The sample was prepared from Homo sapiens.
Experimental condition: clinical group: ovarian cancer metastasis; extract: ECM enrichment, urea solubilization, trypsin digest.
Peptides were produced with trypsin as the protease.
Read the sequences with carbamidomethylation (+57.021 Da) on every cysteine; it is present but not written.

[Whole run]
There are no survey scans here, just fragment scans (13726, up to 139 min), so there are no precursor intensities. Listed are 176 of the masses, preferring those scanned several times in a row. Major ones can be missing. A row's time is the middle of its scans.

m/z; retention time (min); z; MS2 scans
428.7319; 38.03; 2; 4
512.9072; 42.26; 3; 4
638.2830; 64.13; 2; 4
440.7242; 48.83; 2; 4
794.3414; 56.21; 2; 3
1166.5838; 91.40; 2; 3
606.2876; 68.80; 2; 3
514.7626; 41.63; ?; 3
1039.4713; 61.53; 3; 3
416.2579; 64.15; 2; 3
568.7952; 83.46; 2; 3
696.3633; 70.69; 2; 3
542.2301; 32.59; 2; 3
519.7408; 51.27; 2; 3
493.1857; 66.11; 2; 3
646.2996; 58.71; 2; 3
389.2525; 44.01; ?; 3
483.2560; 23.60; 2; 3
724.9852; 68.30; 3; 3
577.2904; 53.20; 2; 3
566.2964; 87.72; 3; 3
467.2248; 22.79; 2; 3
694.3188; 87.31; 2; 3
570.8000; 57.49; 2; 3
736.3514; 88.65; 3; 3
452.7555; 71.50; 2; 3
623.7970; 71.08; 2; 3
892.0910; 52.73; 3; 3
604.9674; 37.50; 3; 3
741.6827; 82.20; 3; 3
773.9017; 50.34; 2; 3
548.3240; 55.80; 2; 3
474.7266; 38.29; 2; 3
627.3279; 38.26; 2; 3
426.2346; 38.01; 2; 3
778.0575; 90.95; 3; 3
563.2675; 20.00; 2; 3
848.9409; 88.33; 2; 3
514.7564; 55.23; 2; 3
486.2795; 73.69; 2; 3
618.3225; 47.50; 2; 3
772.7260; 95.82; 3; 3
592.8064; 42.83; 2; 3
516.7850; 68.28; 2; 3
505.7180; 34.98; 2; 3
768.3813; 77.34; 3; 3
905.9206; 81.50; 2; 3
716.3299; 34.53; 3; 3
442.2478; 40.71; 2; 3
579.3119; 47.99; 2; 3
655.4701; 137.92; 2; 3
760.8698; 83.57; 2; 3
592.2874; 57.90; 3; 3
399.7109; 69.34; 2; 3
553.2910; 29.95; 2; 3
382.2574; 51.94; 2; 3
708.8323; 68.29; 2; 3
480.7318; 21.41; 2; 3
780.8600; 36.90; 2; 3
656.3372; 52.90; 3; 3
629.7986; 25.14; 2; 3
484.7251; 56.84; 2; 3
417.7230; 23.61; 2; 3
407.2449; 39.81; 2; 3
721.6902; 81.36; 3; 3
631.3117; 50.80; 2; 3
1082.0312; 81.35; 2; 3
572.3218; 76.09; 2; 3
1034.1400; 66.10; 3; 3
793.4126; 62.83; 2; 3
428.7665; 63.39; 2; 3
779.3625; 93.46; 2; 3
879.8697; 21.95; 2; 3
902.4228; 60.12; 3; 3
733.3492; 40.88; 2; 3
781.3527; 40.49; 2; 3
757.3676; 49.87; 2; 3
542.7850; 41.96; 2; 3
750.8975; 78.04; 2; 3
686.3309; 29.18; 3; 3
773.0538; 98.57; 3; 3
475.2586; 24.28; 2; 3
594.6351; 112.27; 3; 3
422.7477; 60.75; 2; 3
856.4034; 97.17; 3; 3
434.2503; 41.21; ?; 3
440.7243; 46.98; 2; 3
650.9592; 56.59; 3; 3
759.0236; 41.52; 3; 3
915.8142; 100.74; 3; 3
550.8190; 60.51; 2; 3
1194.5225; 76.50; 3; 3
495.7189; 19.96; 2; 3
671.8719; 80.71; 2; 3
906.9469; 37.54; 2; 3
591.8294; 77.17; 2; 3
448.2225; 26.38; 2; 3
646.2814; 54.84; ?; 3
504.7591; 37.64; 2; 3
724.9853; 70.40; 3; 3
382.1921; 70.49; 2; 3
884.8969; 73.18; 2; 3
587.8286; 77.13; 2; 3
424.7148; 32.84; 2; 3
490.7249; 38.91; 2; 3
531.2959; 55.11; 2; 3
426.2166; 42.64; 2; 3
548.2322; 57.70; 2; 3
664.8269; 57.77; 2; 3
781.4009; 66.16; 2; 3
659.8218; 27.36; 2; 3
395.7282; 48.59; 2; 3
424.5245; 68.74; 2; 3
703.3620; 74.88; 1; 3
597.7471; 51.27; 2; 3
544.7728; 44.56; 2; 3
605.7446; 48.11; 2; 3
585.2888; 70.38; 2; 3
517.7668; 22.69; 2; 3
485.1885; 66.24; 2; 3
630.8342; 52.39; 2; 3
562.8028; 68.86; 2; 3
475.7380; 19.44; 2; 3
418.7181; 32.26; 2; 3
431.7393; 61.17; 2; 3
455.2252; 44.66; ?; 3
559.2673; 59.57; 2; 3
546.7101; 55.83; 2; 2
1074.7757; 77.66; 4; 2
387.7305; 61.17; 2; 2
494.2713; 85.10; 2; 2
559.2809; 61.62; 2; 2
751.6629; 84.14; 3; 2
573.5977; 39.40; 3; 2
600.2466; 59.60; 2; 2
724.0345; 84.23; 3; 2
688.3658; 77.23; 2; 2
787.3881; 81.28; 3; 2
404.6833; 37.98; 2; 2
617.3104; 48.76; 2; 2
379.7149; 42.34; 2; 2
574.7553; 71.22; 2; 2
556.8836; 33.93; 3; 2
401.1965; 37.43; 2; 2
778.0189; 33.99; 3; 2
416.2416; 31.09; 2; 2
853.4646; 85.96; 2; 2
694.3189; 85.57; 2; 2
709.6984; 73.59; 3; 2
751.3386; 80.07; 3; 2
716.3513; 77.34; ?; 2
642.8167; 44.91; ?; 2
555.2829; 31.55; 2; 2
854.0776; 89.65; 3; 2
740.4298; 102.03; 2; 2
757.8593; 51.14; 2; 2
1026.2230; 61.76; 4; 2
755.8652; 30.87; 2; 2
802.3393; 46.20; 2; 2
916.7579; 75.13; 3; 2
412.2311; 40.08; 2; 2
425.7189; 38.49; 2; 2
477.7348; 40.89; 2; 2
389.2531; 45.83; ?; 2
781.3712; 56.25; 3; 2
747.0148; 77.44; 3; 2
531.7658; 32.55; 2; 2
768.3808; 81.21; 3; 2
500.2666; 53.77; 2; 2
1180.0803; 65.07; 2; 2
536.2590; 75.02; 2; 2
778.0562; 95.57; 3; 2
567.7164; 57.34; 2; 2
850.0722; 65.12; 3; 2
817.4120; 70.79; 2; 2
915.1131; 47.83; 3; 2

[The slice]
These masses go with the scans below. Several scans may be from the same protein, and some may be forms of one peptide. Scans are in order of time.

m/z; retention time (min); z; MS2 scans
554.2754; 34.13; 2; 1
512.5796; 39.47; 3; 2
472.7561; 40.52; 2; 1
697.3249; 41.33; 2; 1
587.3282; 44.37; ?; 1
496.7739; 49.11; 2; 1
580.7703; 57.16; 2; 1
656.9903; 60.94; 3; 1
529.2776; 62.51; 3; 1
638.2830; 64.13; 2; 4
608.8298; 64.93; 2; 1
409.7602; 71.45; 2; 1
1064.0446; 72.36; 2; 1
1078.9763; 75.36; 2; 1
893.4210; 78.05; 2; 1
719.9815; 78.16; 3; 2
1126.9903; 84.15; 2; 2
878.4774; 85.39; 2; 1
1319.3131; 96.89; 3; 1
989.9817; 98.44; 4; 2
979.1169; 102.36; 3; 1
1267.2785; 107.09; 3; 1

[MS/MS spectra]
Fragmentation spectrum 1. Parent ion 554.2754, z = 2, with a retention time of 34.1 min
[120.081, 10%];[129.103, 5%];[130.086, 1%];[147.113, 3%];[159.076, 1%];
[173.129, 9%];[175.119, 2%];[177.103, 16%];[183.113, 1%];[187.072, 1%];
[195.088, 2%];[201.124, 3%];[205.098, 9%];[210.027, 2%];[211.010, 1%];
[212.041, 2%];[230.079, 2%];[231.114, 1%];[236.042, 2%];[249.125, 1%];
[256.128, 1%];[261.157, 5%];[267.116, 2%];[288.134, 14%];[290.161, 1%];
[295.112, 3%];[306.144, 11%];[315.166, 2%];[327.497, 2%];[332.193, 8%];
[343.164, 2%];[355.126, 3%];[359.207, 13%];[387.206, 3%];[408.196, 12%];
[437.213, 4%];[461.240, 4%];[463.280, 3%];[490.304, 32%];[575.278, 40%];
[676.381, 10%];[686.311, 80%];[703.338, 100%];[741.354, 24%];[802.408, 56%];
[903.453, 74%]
Likeliest peptide: GFTVQNEANK (99%)
From: Fibrinogen beta chain (FGB, P02675)
Explained peaks: y6 703.338; y6-NH3 686.311; y8 903.453; y7 802.408; y5 575.278; a2 177.103; b3-H2O 288.134; b3 306.144; imm(F) 120.081; b2 205.098; internal-TV-CO 173.129; y3 332.193; y2 261.157; y1-H2O 129.103; y4 461.240; b4-H2O 387.206; y1 147.113; internal-TV 201.124; y6-H2O++ 343.164; y3-NH3 315.166; internal-TV-H2O 183.113; internal-FT-H2O 231.114; internal-FT 249.125; y1-NH3 130.086

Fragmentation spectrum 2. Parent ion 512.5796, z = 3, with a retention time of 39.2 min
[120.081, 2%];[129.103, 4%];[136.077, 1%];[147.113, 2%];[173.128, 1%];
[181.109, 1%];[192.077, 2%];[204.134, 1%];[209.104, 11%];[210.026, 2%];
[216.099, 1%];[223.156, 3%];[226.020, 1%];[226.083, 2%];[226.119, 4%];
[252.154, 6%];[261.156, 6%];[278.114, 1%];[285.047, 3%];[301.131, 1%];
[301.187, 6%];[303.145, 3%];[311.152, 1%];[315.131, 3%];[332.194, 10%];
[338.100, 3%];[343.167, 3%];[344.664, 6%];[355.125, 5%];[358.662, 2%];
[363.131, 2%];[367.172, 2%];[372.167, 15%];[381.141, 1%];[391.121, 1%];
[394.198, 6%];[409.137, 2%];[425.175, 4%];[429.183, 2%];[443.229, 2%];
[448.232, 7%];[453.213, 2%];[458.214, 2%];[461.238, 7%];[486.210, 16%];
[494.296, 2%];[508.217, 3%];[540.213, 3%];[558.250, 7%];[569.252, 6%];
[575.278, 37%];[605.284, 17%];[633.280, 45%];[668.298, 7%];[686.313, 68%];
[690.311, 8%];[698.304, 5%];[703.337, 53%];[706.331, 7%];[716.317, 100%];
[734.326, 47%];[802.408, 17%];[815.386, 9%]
Compared with scan 1, the neutral mass is about 428.18 Da heavier. The peaks in common include that scan's y1, y2, y3, y4, y5, y6 and y7. Moved by the same mass: that scan's b2 to 633.280 (b6 here), b3 to 734.326 (b7 here).
Likeliest peptide: AHYGGFTVQNEANK (99%)
From: Fibrinogen beta chain (FGB, P02675)
Explained peaks: b7-H2O 716.317; y6-NH3 686.313; y6 703.337; b7 734.326; b6 633.280; y5 575.278; a6 605.284; y7 802.408; b5 486.210; b3 372.167; b2 209.104; y3 332.194; b8-H2O 815.386; a7 706.331; y4 461.238; y5-NH3 558.250; y2 261.156; y1-H2O 129.103; internal-NEA 315.131; y6-H2O++ 343.167; imm(F) 120.081; y1 147.113; y4-H2O 443.229; a5 458.214; b7-H2O++ 358.662; a2 181.109; internal-HY 301.131; imm(Y) 136.077; internal-YGG 278.114

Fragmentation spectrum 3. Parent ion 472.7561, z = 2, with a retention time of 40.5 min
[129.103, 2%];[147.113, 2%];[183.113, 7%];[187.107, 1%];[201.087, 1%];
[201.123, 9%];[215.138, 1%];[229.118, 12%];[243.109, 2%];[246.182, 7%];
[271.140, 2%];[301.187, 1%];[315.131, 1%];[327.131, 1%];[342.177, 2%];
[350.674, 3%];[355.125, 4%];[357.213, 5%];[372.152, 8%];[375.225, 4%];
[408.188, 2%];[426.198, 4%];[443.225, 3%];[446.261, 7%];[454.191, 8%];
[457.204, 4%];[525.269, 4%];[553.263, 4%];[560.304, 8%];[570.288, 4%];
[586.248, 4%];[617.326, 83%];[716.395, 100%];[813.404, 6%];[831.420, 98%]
Likeliest peptide: LDVGNAEVK (99%)
From: B-cell receptor-associated protein 31 (BCAP31, P51572)
Explained peaks: y7 716.395; y8 831.420; y6 617.326; b2 229.118; a2 201.123; internal-GNAE 372.152; y5 560.304; y4 446.261; y2 246.182; y8-H2O 813.404; y3-H2O 357.213; b6-NH3 553.263; b6 570.288; y3 375.225; internal-GNA 243.109; internal-VGN 271.140; internal-VGNA 342.177; y1 147.113; y1-H2O 129.103; internal-AE 201.087; internal-NAE 315.131

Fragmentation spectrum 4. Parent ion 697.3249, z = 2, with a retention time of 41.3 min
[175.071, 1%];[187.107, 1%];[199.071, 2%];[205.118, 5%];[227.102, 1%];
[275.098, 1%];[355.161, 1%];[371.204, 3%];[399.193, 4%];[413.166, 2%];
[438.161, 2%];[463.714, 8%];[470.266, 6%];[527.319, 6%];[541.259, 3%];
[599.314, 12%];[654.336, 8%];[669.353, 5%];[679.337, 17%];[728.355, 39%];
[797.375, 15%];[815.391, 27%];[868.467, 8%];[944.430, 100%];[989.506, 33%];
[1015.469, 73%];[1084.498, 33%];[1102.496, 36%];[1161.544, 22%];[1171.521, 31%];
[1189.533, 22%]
Likeliest peptide: RVDVEESEASSSV (99%)
From: Lamin-B1 (LMNB1, P20700)
Explained peaks: b8 944.430; b9 1015.469; b6 728.355; b10 1102.496; b10-H2O 1084.498; b11-H2O 1171.521; b7 815.391; a11 1161.544; b11 1189.533; b7-H2O 797.375; b5 599.314; b8-H2O++ 463.714; b4 470.266; y2 205.118; b7-H2O++ 399.193; b3 371.204; internal-SS 175.071; y2-H2O 187.107

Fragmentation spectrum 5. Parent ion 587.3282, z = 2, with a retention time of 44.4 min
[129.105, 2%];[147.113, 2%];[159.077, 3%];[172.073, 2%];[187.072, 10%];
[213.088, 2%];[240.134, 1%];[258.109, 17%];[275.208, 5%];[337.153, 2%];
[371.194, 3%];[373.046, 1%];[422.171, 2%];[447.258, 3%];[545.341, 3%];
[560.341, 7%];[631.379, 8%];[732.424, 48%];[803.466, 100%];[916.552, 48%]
Likeliest peptide: DAALATALGDKK (99%)
From: Lamin-B1 (LMNB1, P20700)
Explained peaks: y8 803.466; y7 732.424; y9 916.552; b3 258.109; b2 187.072; y6 631.379; y5 560.341; y2 275.208; b4 371.194; y4 447.258; a2 159.077; y1 147.113

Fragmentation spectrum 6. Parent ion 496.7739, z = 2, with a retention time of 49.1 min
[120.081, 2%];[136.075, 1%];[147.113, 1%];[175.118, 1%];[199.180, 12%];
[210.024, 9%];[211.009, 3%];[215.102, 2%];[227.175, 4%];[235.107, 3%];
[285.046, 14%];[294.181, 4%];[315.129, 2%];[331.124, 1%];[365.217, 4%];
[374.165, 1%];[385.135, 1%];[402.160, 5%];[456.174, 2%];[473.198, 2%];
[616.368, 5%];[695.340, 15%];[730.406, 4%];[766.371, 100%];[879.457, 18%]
Likeliest peptide: LLASNEAFK (99%)
From: B-cell receptor-associated protein 31 (BCAP31, P51572)
Explained peaks: y7 766.371; y8 879.457; y6 695.340; a2 199.180; internal-ASNE 402.160; y2 294.181; y3 365.217; b2 227.175; imm(F) 120.081; internal-NEA 315.129; y1 147.113; internal-SNE 331.124

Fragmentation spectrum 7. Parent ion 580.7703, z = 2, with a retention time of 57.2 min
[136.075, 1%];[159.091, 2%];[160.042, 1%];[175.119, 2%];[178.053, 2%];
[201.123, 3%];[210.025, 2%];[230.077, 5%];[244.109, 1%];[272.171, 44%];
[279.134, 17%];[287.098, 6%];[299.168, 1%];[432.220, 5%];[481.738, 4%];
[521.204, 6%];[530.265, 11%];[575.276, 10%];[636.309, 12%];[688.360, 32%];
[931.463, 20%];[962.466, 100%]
Likeliest peptide: NDGWLTSDPR (99%)
From: Fibrinogen beta chain (FGB, P02675)
Explained peaks: y2 272.171; y6 688.360; y8 931.463; y5-H2O++ 279.134; y5 575.276; b3 287.098; b2 230.077; y1 175.119; imm(W) 159.091; internal-GW 244.109

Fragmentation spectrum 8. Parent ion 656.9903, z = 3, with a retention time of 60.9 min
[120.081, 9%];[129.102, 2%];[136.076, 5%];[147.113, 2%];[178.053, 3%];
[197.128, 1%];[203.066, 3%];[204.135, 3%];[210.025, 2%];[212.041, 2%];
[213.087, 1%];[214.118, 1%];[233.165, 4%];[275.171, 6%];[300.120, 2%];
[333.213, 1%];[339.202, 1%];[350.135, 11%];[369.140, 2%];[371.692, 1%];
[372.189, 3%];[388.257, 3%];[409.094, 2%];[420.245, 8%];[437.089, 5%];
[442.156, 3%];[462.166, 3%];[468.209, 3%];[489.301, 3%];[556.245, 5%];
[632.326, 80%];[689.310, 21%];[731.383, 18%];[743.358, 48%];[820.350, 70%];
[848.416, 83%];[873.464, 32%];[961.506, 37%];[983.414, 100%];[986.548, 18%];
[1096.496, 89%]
Likeliest peptide: KGGETSEMYLIQPDSSVK (99%)
From: Fibrinogen beta chain (FGB, P02675)
Explained peaks: b9 983.414; b10 1096.496; y6 632.326; b8 820.350; y7-NH3 743.358; y8 873.464; b7 689.310; y9 986.548; y4 420.245; imm(Y) 136.076; b4 372.189; internal-DS 203.066; y1 147.113; internal-PDS 300.120; y1-H2O 129.102; y7-H2O++ 371.692; y3 333.213; internal-PD 213.087; internal-IQP 339.202

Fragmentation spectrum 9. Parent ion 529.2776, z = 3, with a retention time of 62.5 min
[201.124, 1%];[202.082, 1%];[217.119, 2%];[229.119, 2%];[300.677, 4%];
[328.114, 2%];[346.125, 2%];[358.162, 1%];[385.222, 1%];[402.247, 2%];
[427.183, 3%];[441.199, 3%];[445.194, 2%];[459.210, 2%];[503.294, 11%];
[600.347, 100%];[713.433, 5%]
Likeliest peptide: IDETVNSNIPTNLR (99%)
From: Fibrinogen beta chain (FGB, P02675)
Explained peaks: y5 600.347; y4 503.294; y6 713.433; y5++ 300.677; b4-H2O 441.199; b4 459.210; internal-DET-H2O 328.114; y3 402.247; internal-DET 346.125; internal-DETV 445.194; b2 229.119; internal-NS 202.082; y3-NH3 385.222; a2 201.124; b3 358.162

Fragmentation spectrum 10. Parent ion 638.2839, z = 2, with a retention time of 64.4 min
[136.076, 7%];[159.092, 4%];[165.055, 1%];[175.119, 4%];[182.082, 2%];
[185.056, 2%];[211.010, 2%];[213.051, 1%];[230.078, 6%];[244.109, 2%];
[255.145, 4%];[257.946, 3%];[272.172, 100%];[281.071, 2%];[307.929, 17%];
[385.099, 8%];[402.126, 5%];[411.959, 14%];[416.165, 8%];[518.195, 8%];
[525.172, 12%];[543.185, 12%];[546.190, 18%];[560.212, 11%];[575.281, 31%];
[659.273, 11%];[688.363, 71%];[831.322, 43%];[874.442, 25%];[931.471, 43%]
Against scan 7, this peptide measures about 115.03 Da heavier. Recurring here: scan 7's y1, y2, y5, y6 and y8. Shifted by that mass: scan 7's b3 to 402.126 (b4 here).
Likeliest peptide: DNDGWLTSDPR (99%)
From: Fibrinogen beta chain (FGB, P02675)
Explained peaks: y2 272.172; y6 688.363; y8 931.471; y5 575.281; y7 874.442; b4-NH3 385.099; b2 230.078; b4 402.126; y1 175.119; y2-NH3 255.145; imm(W) 159.092; internal-GW 244.109; b2-NH3 213.051

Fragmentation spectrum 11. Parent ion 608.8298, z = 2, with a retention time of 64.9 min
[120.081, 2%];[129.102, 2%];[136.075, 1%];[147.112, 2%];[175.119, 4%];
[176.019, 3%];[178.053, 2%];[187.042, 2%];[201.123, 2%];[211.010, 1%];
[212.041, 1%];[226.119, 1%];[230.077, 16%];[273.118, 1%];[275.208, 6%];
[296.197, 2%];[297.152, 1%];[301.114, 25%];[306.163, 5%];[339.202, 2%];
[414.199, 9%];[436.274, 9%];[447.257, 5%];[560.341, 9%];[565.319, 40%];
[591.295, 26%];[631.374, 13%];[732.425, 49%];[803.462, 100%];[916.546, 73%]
Compared with scan 5, the neutral mass is about 43.00 Da heavier. The peaks in common include that scan's y1, y2, y4, y5, y6, y7, y8 and y9. Shifted by that mass: that scan's b2 to 230.077, b3 to 301.114, b4 to 414.199.
Likeliest peptide: (carb)-DAALATALGDKK (80%)
From: Lamin-B1 (LMNB1, P20700), if the peptide is right
Explained peaks: y8 803.462; y9 916.546; y7 732.425; b3 301.114; b2 230.077; y6 631.374; y5 560.341; b4 414.199; y2 275.208; y4 447.257; y1-H2O 129.102; y1 147.112; a3 273.118

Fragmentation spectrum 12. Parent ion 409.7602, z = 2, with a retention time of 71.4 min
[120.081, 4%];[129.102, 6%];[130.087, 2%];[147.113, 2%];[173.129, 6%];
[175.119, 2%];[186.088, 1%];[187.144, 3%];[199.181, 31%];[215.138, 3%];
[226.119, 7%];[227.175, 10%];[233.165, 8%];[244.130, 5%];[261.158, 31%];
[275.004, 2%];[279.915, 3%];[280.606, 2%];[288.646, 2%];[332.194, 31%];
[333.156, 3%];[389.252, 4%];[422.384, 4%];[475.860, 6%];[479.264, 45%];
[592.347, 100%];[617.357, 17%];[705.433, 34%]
Likeliest peptide: LLLFANK (95%)
From: ADP-ribosylation factor 4 (ARF4, P18085) (or a close relative)
Explained peaks: y5 592.347; y4 479.264; y6 705.433; a2 199.181; y2 261.158; y3 332.194; b2 227.175; y1-H2O 129.102; y2-NH3 244.130; imm(F) 120.081; internal-FAN 333.156; y1-NH3 130.087; y1 147.113; internal-AN 186.088

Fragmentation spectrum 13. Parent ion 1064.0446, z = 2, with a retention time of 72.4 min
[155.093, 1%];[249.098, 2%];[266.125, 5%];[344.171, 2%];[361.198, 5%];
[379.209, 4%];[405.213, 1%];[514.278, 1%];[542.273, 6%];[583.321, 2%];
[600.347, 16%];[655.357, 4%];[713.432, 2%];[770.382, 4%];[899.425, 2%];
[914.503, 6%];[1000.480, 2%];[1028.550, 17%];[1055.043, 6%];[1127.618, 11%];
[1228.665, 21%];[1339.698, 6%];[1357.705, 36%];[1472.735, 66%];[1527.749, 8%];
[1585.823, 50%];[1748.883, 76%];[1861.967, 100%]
Compared with scan 9, the neutral mass is about 541.26 Da heavier. Recurring here: scan 9's y5 and y6. Shifted by that mass: that scan's b2 to 770.382 (b6 here), b3 to 899.425 (b7 here), b4 to 1000.480 (b8 here).
Likeliest peptide: HQLYIDETVNSNIPTNLR (99%)
From: Fibrinogen beta chain (FGB, P02675)
Explained peaks: y16 1861.967; y15 1748.883; y13 1472.735; y14 1585.823; y12 1357.705; y11 1228.665; y9 1028.550; y5 600.347; y10 1127.618; b13 1527.749; y8 914.503; b4 542.273; y12-H2O 1339.698; precursor-H2O++ 1055.043; b2 266.125; b3-H2O 361.198; b6 770.382; b3 379.209; b5 655.357; b7 899.425; b8 1000.480; b2-NH3 249.098; y5-NH3 583.321; y6 713.432; a4 514.278; internal-QLY 405.213

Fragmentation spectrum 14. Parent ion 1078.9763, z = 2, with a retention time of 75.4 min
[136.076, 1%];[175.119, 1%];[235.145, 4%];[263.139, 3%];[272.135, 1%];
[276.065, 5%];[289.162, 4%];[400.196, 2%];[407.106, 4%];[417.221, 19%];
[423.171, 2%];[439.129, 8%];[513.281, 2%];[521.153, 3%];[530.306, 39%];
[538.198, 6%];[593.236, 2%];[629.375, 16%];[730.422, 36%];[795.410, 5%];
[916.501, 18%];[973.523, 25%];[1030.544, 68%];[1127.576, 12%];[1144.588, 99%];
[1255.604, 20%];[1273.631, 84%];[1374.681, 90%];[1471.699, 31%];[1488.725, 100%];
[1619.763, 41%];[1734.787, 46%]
Likeliest peptide: VYCDMNTENGGWTVIQNR (99%)
From: Fibrinogen beta chain (FGB, P02675)
Explained peaks: y13 1488.725; y10 1144.588; y12 1374.681; y11 1273.631; y9 1030.544; y15 1734.787; y14 1619.763; y4 530.306; y6 730.422; y13-NH3 1471.699; y8 973.523; y3 417.221; y7 916.501; y5 629.375; internal-YCD 439.129; b4 538.198; internal-CD 276.065; internal-CDM 407.106; y2 289.162; a2 235.145; internal-CDMN 521.153; b2 263.139; y4-NH3 513.281; b3 423.171; y3-NH3 400.196; y1 175.119; imm(Y) 136.076; y2-NH3 272.135

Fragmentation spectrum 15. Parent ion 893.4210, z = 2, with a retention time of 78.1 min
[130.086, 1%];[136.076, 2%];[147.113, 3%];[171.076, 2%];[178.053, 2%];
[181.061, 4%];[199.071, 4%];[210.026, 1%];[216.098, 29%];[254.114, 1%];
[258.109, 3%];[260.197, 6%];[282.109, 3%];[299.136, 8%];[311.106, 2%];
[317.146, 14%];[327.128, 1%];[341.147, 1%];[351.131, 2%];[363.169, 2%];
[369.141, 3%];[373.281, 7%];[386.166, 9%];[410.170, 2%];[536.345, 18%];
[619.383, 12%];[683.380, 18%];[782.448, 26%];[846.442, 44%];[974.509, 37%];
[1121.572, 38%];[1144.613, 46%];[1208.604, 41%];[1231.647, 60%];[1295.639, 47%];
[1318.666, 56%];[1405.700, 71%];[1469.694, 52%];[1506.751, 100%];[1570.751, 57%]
Likeliest peptide: SQTSSSSFQYM(ox)YLLK (99%)
From: Fibrinogen beta chain (FGB, P02675)
Explained peaks: y13-CH4SO 1506.751; y12-CH4SO 1405.700; y13 1570.751; y11-CH4SO 1318.666; y12 1469.694; y10 1295.639; y6 846.442; y9 1208.604; y8 1121.572; y7 974.509; b2 216.098; y6-CH4SO 782.448; y4 536.345; y5 683.380; b3 317.146; y5-CH4SO 619.383; b4-H2O 386.166; b3-H2O 299.136; y3 373.281; y2 260.197; b2-NH3 199.071; y1 147.113; internal-YM(ox) 311.106; internal-SFQ 363.169; imm(Y) 136.076; y1-NH3 130.086

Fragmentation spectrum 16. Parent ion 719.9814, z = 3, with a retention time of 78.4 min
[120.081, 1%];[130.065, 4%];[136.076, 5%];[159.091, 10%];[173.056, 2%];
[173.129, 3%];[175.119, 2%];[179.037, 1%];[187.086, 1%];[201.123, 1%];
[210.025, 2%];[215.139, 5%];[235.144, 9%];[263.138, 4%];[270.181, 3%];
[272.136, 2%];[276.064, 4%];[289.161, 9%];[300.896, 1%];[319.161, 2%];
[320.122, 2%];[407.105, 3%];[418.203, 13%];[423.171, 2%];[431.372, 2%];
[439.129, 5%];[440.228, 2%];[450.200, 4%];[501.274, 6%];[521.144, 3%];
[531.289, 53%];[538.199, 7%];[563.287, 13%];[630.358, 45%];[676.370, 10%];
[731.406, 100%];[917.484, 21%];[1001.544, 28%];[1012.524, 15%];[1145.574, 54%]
Relative to scan 14, the neutral mass is about 0.98 Da heavier. The peaks in common include scan 14's b2, b3, b4, y1 and y2. Moved by the same mass: scan 14's y3 to 418.203, y4 to 531.289, y5 to 630.358, y6 to 731.406, y7 to 917.484.
Likeliest peptide: VYCDMNTENGGWTVIQ(deam)NR (98%)
From: Fibrinogen beta chain (FGB, P02675)
Explained peaks: y6 731.406; y10 1145.574; y4 531.289; y5 630.358; y7 917.484; y3 418.203; imm(W) 159.091; a2 235.144; y2 289.161; b4 538.199; internal-YCD 439.129; imm(Y) 136.076; b2 263.138; internal-CD 276.064; internal-CDM 407.105; internal-TV-CO 173.129; y1 175.119; b3 423.171; y2-NH3 272.136; internal-TV 201.123

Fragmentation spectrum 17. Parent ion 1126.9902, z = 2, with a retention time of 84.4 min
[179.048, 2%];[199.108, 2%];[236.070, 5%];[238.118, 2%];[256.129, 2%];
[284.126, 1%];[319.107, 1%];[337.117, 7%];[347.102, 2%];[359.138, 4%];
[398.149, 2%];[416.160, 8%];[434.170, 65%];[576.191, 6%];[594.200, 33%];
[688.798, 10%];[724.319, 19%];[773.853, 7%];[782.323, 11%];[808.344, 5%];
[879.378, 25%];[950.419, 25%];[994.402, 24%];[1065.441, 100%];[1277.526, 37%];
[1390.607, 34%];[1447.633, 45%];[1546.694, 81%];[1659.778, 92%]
Likeliest peptide: APDAGGCLHADPDLGVLCPTGC (99%)
From: Fibrinogen beta chain (FGB, P02675)
Explained peaks: b11 1065.441; b17 1659.778; b16 1546.694; y4 434.170; b15 1447.633; b13 1277.526; b14 1390.607; y5 594.200; b10 950.419; b9 879.378; b15++ 724.319; y4-H2O 416.160; y3 337.117; b16++ 773.853; y5-H2O 576.191; y2 236.070; internal-CPT 359.138; y1 179.048; internal-PT 199.108; a3 256.129; y3-H2O 319.107; b3 284.126

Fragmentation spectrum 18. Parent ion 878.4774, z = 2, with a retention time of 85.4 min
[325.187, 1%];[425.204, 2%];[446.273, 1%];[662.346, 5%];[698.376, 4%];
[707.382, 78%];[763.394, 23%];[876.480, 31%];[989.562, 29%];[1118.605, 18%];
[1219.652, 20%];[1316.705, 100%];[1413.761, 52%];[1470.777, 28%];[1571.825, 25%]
Likeliest peptide: AITGPPTELITSEVTAR (99%)
From: Collagen alpha-1(XIV) chain (COL14A1, Q05707)
Explained peaks: y12 1316.705; y13++ 707.382; y13 1413.761; y8 876.480; y9 989.562; y14 1470.777; y15 1571.825; y7 763.394; y11 1219.652; y10 1118.605; y6 662.346; y13-H2O++ 698.376; internal-PPTE 425.204; y4 446.273; b4-H2O 325.187

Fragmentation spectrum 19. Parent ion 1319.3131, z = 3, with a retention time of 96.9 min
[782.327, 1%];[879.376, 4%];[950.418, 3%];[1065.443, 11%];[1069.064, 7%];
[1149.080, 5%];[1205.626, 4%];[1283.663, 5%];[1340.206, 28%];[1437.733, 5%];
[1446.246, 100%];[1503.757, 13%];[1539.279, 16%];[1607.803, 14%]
Against scan 17, this peptide measures about 1702.95 Da heavier. Recurring here: that scan's b9, b10 and b11.
Likeliest peptide: APDAGGCLHADPDLGVLCPTGCQLQEALLQQERPIR (90%)
From: Fibrinogen beta chain (FGB, P02675)
Explained peaks: y25++ 1446.246; y23++ 1340.206; y27++ 1539.279; y28++ 1607.803; y26++ 1503.757; b11 1065.443; y18++ 1069.064; y22++ 1283.663; y25-NH3++ 1437.733; y19++ 1149.080; y20++ 1205.626; b9 879.376; b10 950.418

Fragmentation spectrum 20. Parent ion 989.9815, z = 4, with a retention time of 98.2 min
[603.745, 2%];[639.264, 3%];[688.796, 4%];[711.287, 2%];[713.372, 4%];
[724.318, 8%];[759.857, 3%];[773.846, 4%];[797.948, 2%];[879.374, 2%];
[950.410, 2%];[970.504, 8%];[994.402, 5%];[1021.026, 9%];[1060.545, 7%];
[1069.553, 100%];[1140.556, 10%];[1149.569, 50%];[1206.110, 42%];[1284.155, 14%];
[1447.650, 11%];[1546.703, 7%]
Likeliest peptide: APDAGGCLHADPDLGVLCPTGCQLQEALLQ(deam)QERPIR (25%); alternatively APDAGGCLHADPDLGVLCPTGCQLQEALLQQ(deam)ERPIR (25%); alternatively APDAGGCLHADPDLGVLCPTGCQLQ(deam)EALLQQERPIR (25%)
From: Fibrinogen beta chain (FGB, P02675), if the peptide is right
Explained peaks, assuming the first: y18++ 1069.553; y19++ 1149.569; y20++ 1206.110; y22++ 1284.155; y19-H2O++ 1140.556; y17++ 1021.026; y16++ 970.504; b15++ 724.318; y18-H2O++ 1060.545; b16 1546.703; y18+++ 713.372; b16++ 773.846; b13++ 639.264; y13++ 797.948; b9 879.374; b10 950.410

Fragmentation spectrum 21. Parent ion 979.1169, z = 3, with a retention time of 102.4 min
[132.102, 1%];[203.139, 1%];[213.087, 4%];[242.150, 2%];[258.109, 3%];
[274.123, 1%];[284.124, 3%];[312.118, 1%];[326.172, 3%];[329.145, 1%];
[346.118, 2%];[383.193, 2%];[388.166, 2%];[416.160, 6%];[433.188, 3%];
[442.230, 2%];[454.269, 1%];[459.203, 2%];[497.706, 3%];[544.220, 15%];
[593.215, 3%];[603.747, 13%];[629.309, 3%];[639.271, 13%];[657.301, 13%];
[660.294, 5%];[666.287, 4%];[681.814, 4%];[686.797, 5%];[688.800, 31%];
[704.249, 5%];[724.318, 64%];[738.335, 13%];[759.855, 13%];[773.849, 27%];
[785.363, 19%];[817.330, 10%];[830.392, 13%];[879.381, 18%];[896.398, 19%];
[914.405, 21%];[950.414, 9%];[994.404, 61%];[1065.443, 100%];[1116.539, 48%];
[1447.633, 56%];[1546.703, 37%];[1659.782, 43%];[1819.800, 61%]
Against scan 17, this peptide measures about 682.36 Da heavier. Shared peaks include scan 17's b9, b10, b11, b15, b15++, b16, b16++ and b17. Shifted by that mass: that scan's y4 to 1116.539 (y10 here).
Likeliest peptide: APDAGGCLHADPDLGVLCPTGCQLQEAL (90%)
From: Fibrinogen beta chain (FGB, P02675)
Explained peaks: b11 1065.443; b15++ 724.318; b18 1819.800; b15 1447.633; y10 1116.539; b17 1659.782; b16 1546.703; b16++ 773.849; b9 879.381; internal-PTGCQ 544.220; internal-PTGCQL 657.301; b17++ 830.392; b13++ 639.271; b10 950.414; internal-CPTG 416.160; b14-H2O++ 686.797; internal-PD 213.087; b3 284.124; internal-QE 258.109; internal-PDL 326.172; y4-H2O 442.230; internal-GCQL 459.203; internal-QL 242.150; internal-GCQ 346.118; internal-PDLG 383.193; internal-GGCL 388.166; y1 132.102; internal-QEA 329.145; internal-CL 274.123; y2 203.139

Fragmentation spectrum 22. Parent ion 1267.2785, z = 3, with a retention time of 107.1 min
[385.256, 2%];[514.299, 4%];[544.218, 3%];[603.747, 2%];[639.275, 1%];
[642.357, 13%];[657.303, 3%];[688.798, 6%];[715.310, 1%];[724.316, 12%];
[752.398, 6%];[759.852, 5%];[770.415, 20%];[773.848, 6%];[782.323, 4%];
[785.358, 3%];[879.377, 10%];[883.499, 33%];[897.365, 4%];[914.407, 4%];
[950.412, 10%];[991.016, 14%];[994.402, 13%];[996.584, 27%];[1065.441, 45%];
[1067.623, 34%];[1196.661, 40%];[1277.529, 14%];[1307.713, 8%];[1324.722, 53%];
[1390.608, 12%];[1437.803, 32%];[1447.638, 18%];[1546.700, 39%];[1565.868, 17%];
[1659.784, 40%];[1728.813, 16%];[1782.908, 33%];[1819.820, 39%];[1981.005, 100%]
Against scan 19, the neutral mass is about 156.10 Da lighter. The peaks in common include scan 19's b9, b10 and b11. Shifted by that mass, divided by the ion's charge: scan 19's y18++ to 991.016 (y17++ here).
Likeliest peptide: APDAGGCLHADPDLGVLCPTGCQLQEALLQQERPI (99%)
From: Fibrinogen beta chain (FGB, P02675)
Explained peaks: y17 1981.005; y11 1324.722; b11 1065.441; y10 1196.661; b17 1659.784; b16 1546.700; b18 1819.820; y9 1067.623; y15 1782.908; y7 883.499; y12 1437.803; y8 996.584; y6 770.415; b15 1447.638; y13 1565.868; y17++ 991.016; b13 1277.529; y5 642.357; b14 1390.608; b15++ 724.316; b10 950.412; b9 879.377; y11-NH3 1307.713; b16++ 773.848; y6-H2O 752.398; y4 514.299; internal-PTGCQL 657.303; internal-PTGCQ 544.218; y3 385.256; b15-H2O++ 715.310

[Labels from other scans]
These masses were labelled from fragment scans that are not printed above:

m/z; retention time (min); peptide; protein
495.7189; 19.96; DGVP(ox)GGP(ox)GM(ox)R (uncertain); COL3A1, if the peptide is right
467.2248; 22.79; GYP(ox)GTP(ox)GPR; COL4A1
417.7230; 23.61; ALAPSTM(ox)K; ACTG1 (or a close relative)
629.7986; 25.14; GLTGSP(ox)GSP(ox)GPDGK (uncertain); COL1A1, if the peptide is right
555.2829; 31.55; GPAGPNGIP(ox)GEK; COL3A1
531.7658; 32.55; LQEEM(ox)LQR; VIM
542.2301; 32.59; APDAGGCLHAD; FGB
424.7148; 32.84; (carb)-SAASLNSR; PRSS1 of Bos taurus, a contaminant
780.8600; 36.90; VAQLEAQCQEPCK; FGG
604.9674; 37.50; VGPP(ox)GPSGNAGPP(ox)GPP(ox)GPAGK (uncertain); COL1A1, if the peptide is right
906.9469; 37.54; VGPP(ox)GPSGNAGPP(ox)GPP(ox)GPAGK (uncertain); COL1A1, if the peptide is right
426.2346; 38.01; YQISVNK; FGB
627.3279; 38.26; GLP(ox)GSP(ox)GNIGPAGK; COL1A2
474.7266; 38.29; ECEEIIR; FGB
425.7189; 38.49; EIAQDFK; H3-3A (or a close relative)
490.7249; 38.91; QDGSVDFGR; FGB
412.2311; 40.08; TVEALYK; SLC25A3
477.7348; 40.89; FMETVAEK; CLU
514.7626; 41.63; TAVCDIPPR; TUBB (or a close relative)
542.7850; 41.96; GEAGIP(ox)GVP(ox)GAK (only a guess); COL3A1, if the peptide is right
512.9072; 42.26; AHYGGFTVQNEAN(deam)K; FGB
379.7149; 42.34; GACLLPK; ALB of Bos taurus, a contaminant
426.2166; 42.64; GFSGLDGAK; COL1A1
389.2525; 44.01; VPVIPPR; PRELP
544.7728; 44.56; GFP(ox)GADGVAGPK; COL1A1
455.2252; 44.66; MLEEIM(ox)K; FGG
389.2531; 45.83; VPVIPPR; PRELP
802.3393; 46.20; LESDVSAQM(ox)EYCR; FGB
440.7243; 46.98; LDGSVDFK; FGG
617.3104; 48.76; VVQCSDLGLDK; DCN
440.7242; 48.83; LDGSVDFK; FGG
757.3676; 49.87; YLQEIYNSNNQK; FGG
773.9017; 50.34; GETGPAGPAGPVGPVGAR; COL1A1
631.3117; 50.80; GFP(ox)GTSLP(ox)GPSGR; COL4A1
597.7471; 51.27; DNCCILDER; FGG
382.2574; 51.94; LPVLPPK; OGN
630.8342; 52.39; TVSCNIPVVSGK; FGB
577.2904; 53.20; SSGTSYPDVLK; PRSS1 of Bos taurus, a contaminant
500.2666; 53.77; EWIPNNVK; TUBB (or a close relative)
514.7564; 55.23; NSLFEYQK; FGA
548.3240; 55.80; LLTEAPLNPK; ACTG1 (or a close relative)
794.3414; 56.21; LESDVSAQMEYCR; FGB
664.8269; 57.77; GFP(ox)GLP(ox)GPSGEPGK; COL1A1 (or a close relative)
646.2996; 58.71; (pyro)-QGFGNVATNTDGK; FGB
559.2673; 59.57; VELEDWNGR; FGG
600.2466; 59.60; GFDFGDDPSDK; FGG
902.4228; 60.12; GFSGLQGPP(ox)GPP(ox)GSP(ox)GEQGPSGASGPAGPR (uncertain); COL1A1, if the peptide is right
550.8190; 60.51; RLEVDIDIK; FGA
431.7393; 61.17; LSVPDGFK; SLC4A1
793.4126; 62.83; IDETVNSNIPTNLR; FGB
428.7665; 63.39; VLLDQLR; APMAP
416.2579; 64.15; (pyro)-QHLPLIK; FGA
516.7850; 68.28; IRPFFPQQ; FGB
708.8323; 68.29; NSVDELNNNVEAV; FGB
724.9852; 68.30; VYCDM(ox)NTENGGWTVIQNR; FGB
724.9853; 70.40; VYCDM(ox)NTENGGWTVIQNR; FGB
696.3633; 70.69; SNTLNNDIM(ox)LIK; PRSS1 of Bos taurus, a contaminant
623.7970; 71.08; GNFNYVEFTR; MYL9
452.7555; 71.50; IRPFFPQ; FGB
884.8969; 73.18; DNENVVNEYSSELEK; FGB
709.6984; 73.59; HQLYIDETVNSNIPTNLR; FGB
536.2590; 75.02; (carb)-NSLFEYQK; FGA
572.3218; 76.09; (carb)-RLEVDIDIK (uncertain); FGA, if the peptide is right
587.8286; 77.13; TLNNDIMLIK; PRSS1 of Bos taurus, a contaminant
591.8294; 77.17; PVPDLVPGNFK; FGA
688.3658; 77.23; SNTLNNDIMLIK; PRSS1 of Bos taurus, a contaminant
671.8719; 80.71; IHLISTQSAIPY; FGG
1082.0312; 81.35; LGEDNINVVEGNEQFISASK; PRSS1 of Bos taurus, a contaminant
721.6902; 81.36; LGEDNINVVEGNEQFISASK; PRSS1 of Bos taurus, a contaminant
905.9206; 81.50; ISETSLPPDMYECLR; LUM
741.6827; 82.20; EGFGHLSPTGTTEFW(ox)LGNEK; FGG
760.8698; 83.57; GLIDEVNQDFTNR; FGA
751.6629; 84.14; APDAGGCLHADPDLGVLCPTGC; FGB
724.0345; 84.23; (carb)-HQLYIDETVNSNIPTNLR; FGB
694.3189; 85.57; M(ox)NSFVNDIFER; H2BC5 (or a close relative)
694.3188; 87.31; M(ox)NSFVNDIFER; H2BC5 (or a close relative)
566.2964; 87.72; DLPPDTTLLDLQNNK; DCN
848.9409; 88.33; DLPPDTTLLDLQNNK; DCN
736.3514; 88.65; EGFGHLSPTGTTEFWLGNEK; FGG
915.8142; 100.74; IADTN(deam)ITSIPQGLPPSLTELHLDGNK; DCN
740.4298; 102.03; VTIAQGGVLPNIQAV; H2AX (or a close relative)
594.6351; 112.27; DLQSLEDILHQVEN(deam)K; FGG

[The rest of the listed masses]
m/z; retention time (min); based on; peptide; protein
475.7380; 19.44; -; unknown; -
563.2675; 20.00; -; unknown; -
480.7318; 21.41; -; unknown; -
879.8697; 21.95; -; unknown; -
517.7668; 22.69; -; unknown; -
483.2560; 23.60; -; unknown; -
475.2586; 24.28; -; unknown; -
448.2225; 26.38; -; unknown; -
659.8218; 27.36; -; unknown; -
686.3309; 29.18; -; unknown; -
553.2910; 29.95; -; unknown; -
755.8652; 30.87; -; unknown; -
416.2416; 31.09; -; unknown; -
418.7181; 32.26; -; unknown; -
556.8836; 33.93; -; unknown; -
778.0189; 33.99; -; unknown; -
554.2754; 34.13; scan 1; GFTVQNEANK; FGB
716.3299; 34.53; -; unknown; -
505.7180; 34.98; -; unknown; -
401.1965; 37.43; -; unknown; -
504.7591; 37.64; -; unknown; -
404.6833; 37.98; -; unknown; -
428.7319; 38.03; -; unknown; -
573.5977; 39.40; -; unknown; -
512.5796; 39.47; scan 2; AHYGGFTVQNEANK; FGB
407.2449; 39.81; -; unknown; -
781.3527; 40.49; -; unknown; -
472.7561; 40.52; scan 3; LDVGNAEVK; BCAP31
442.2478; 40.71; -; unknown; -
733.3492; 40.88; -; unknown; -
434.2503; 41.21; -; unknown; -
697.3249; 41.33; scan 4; RVDVEESEASSSV; LMNB1
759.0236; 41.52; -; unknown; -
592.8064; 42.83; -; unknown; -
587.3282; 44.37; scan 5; DAALATALGDKK; LMNB1
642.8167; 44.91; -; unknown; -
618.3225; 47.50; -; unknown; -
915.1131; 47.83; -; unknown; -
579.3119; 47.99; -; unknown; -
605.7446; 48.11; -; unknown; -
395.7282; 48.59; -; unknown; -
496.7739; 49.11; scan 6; LLASNEAFK; BCAP31
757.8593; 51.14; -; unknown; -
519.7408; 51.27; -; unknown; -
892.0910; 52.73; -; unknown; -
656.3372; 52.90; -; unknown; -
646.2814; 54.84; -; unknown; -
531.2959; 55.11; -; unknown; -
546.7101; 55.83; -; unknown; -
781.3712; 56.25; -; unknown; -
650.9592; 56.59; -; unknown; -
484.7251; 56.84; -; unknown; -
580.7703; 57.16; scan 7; NDGWLTSDPR; FGB
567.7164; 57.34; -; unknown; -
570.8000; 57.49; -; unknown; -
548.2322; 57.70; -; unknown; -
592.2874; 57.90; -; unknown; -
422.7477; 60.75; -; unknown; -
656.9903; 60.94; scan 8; KGGETSEMYLIQPDSSVK; FGB
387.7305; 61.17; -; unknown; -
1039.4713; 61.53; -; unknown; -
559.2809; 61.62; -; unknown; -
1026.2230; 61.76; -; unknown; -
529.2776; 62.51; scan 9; IDETVNSNIPTNLR; FGB
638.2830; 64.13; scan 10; DNDGWLTSDPR; FGB
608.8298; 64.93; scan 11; (carb)-DAALATALGDKK (uncertain); LMNB1, if the peptide is right
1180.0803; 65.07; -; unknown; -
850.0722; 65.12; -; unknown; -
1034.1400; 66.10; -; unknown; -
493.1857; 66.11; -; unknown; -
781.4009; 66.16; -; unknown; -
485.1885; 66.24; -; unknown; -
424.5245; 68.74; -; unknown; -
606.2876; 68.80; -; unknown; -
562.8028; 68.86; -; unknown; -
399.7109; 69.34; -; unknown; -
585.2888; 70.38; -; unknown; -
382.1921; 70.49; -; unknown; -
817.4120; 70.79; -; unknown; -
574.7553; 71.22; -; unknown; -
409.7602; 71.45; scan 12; LLLFANK; ARF4 (or a close relative)
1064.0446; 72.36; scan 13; HQLYIDETVNSNIPTNLR; FGB
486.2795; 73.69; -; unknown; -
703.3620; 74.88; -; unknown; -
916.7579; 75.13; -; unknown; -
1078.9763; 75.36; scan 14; VYCDMNTENGGWTVIQNR; FGB
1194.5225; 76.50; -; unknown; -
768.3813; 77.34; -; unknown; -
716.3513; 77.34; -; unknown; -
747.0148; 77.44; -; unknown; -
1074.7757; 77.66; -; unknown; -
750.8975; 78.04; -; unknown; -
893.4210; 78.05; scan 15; SQTSSSSFQYM(ox)YLLK; FGB
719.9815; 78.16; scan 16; VYCDMNTENGGWTVIQ(deam)NR; FGB
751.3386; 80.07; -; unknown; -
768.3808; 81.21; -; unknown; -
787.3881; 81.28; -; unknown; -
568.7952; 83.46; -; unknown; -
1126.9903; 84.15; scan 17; APDAGGCLHADPDLGVLCPTGC; FGB
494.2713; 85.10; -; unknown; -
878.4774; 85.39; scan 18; AITGPPTELITSEVTAR; COL14A1
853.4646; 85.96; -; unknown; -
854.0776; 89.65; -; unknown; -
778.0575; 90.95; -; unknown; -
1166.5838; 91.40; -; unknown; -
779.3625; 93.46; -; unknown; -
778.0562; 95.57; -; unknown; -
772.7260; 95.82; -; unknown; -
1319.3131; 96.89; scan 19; APDAGGCLHADPDLGVLCPTGCQLQEALLQQERPIR; FGB
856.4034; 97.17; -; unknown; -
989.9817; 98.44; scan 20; APDAGGCLHADPDLGVLCPTGCQLQEALLQ(deam)QERPIR (only a guess); FGB, if the peptide is right
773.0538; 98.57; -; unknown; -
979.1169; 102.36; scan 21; APDAGGCLHADPDLGVLCPTGCQLQEAL; FGB
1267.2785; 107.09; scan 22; APDAGGCLHADPDLGVLCPTGCQLQEALLQQERPI; FGB
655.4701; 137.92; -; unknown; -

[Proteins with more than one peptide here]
- Scans 1, 2, 7, 8, 9, 10, 13, 14, 15, 16, 17, 19, 21 and 22: 13 peptides of Fibrinogen beta chain (FGB, P02675). These scans cover residues 89-124, 138-152, 179-196, 247-264, 268-285, 354-367 and 411-421 of its 491 residues. Scan 20 may belong here too.
- Scans 3 and 6: 2 peptides of B-cell receptor-associated protein 31 (BCAP31, P51572). These scans cover residues 129-137 and 168-176 of its 246 residues.
- Scans 4 and 5: 2 peptides of Lamin-B1 (LMNB1, P20700). These scans cover residues 146-157 and 418-430 of its 586 residues. Scan 11 may belong here too.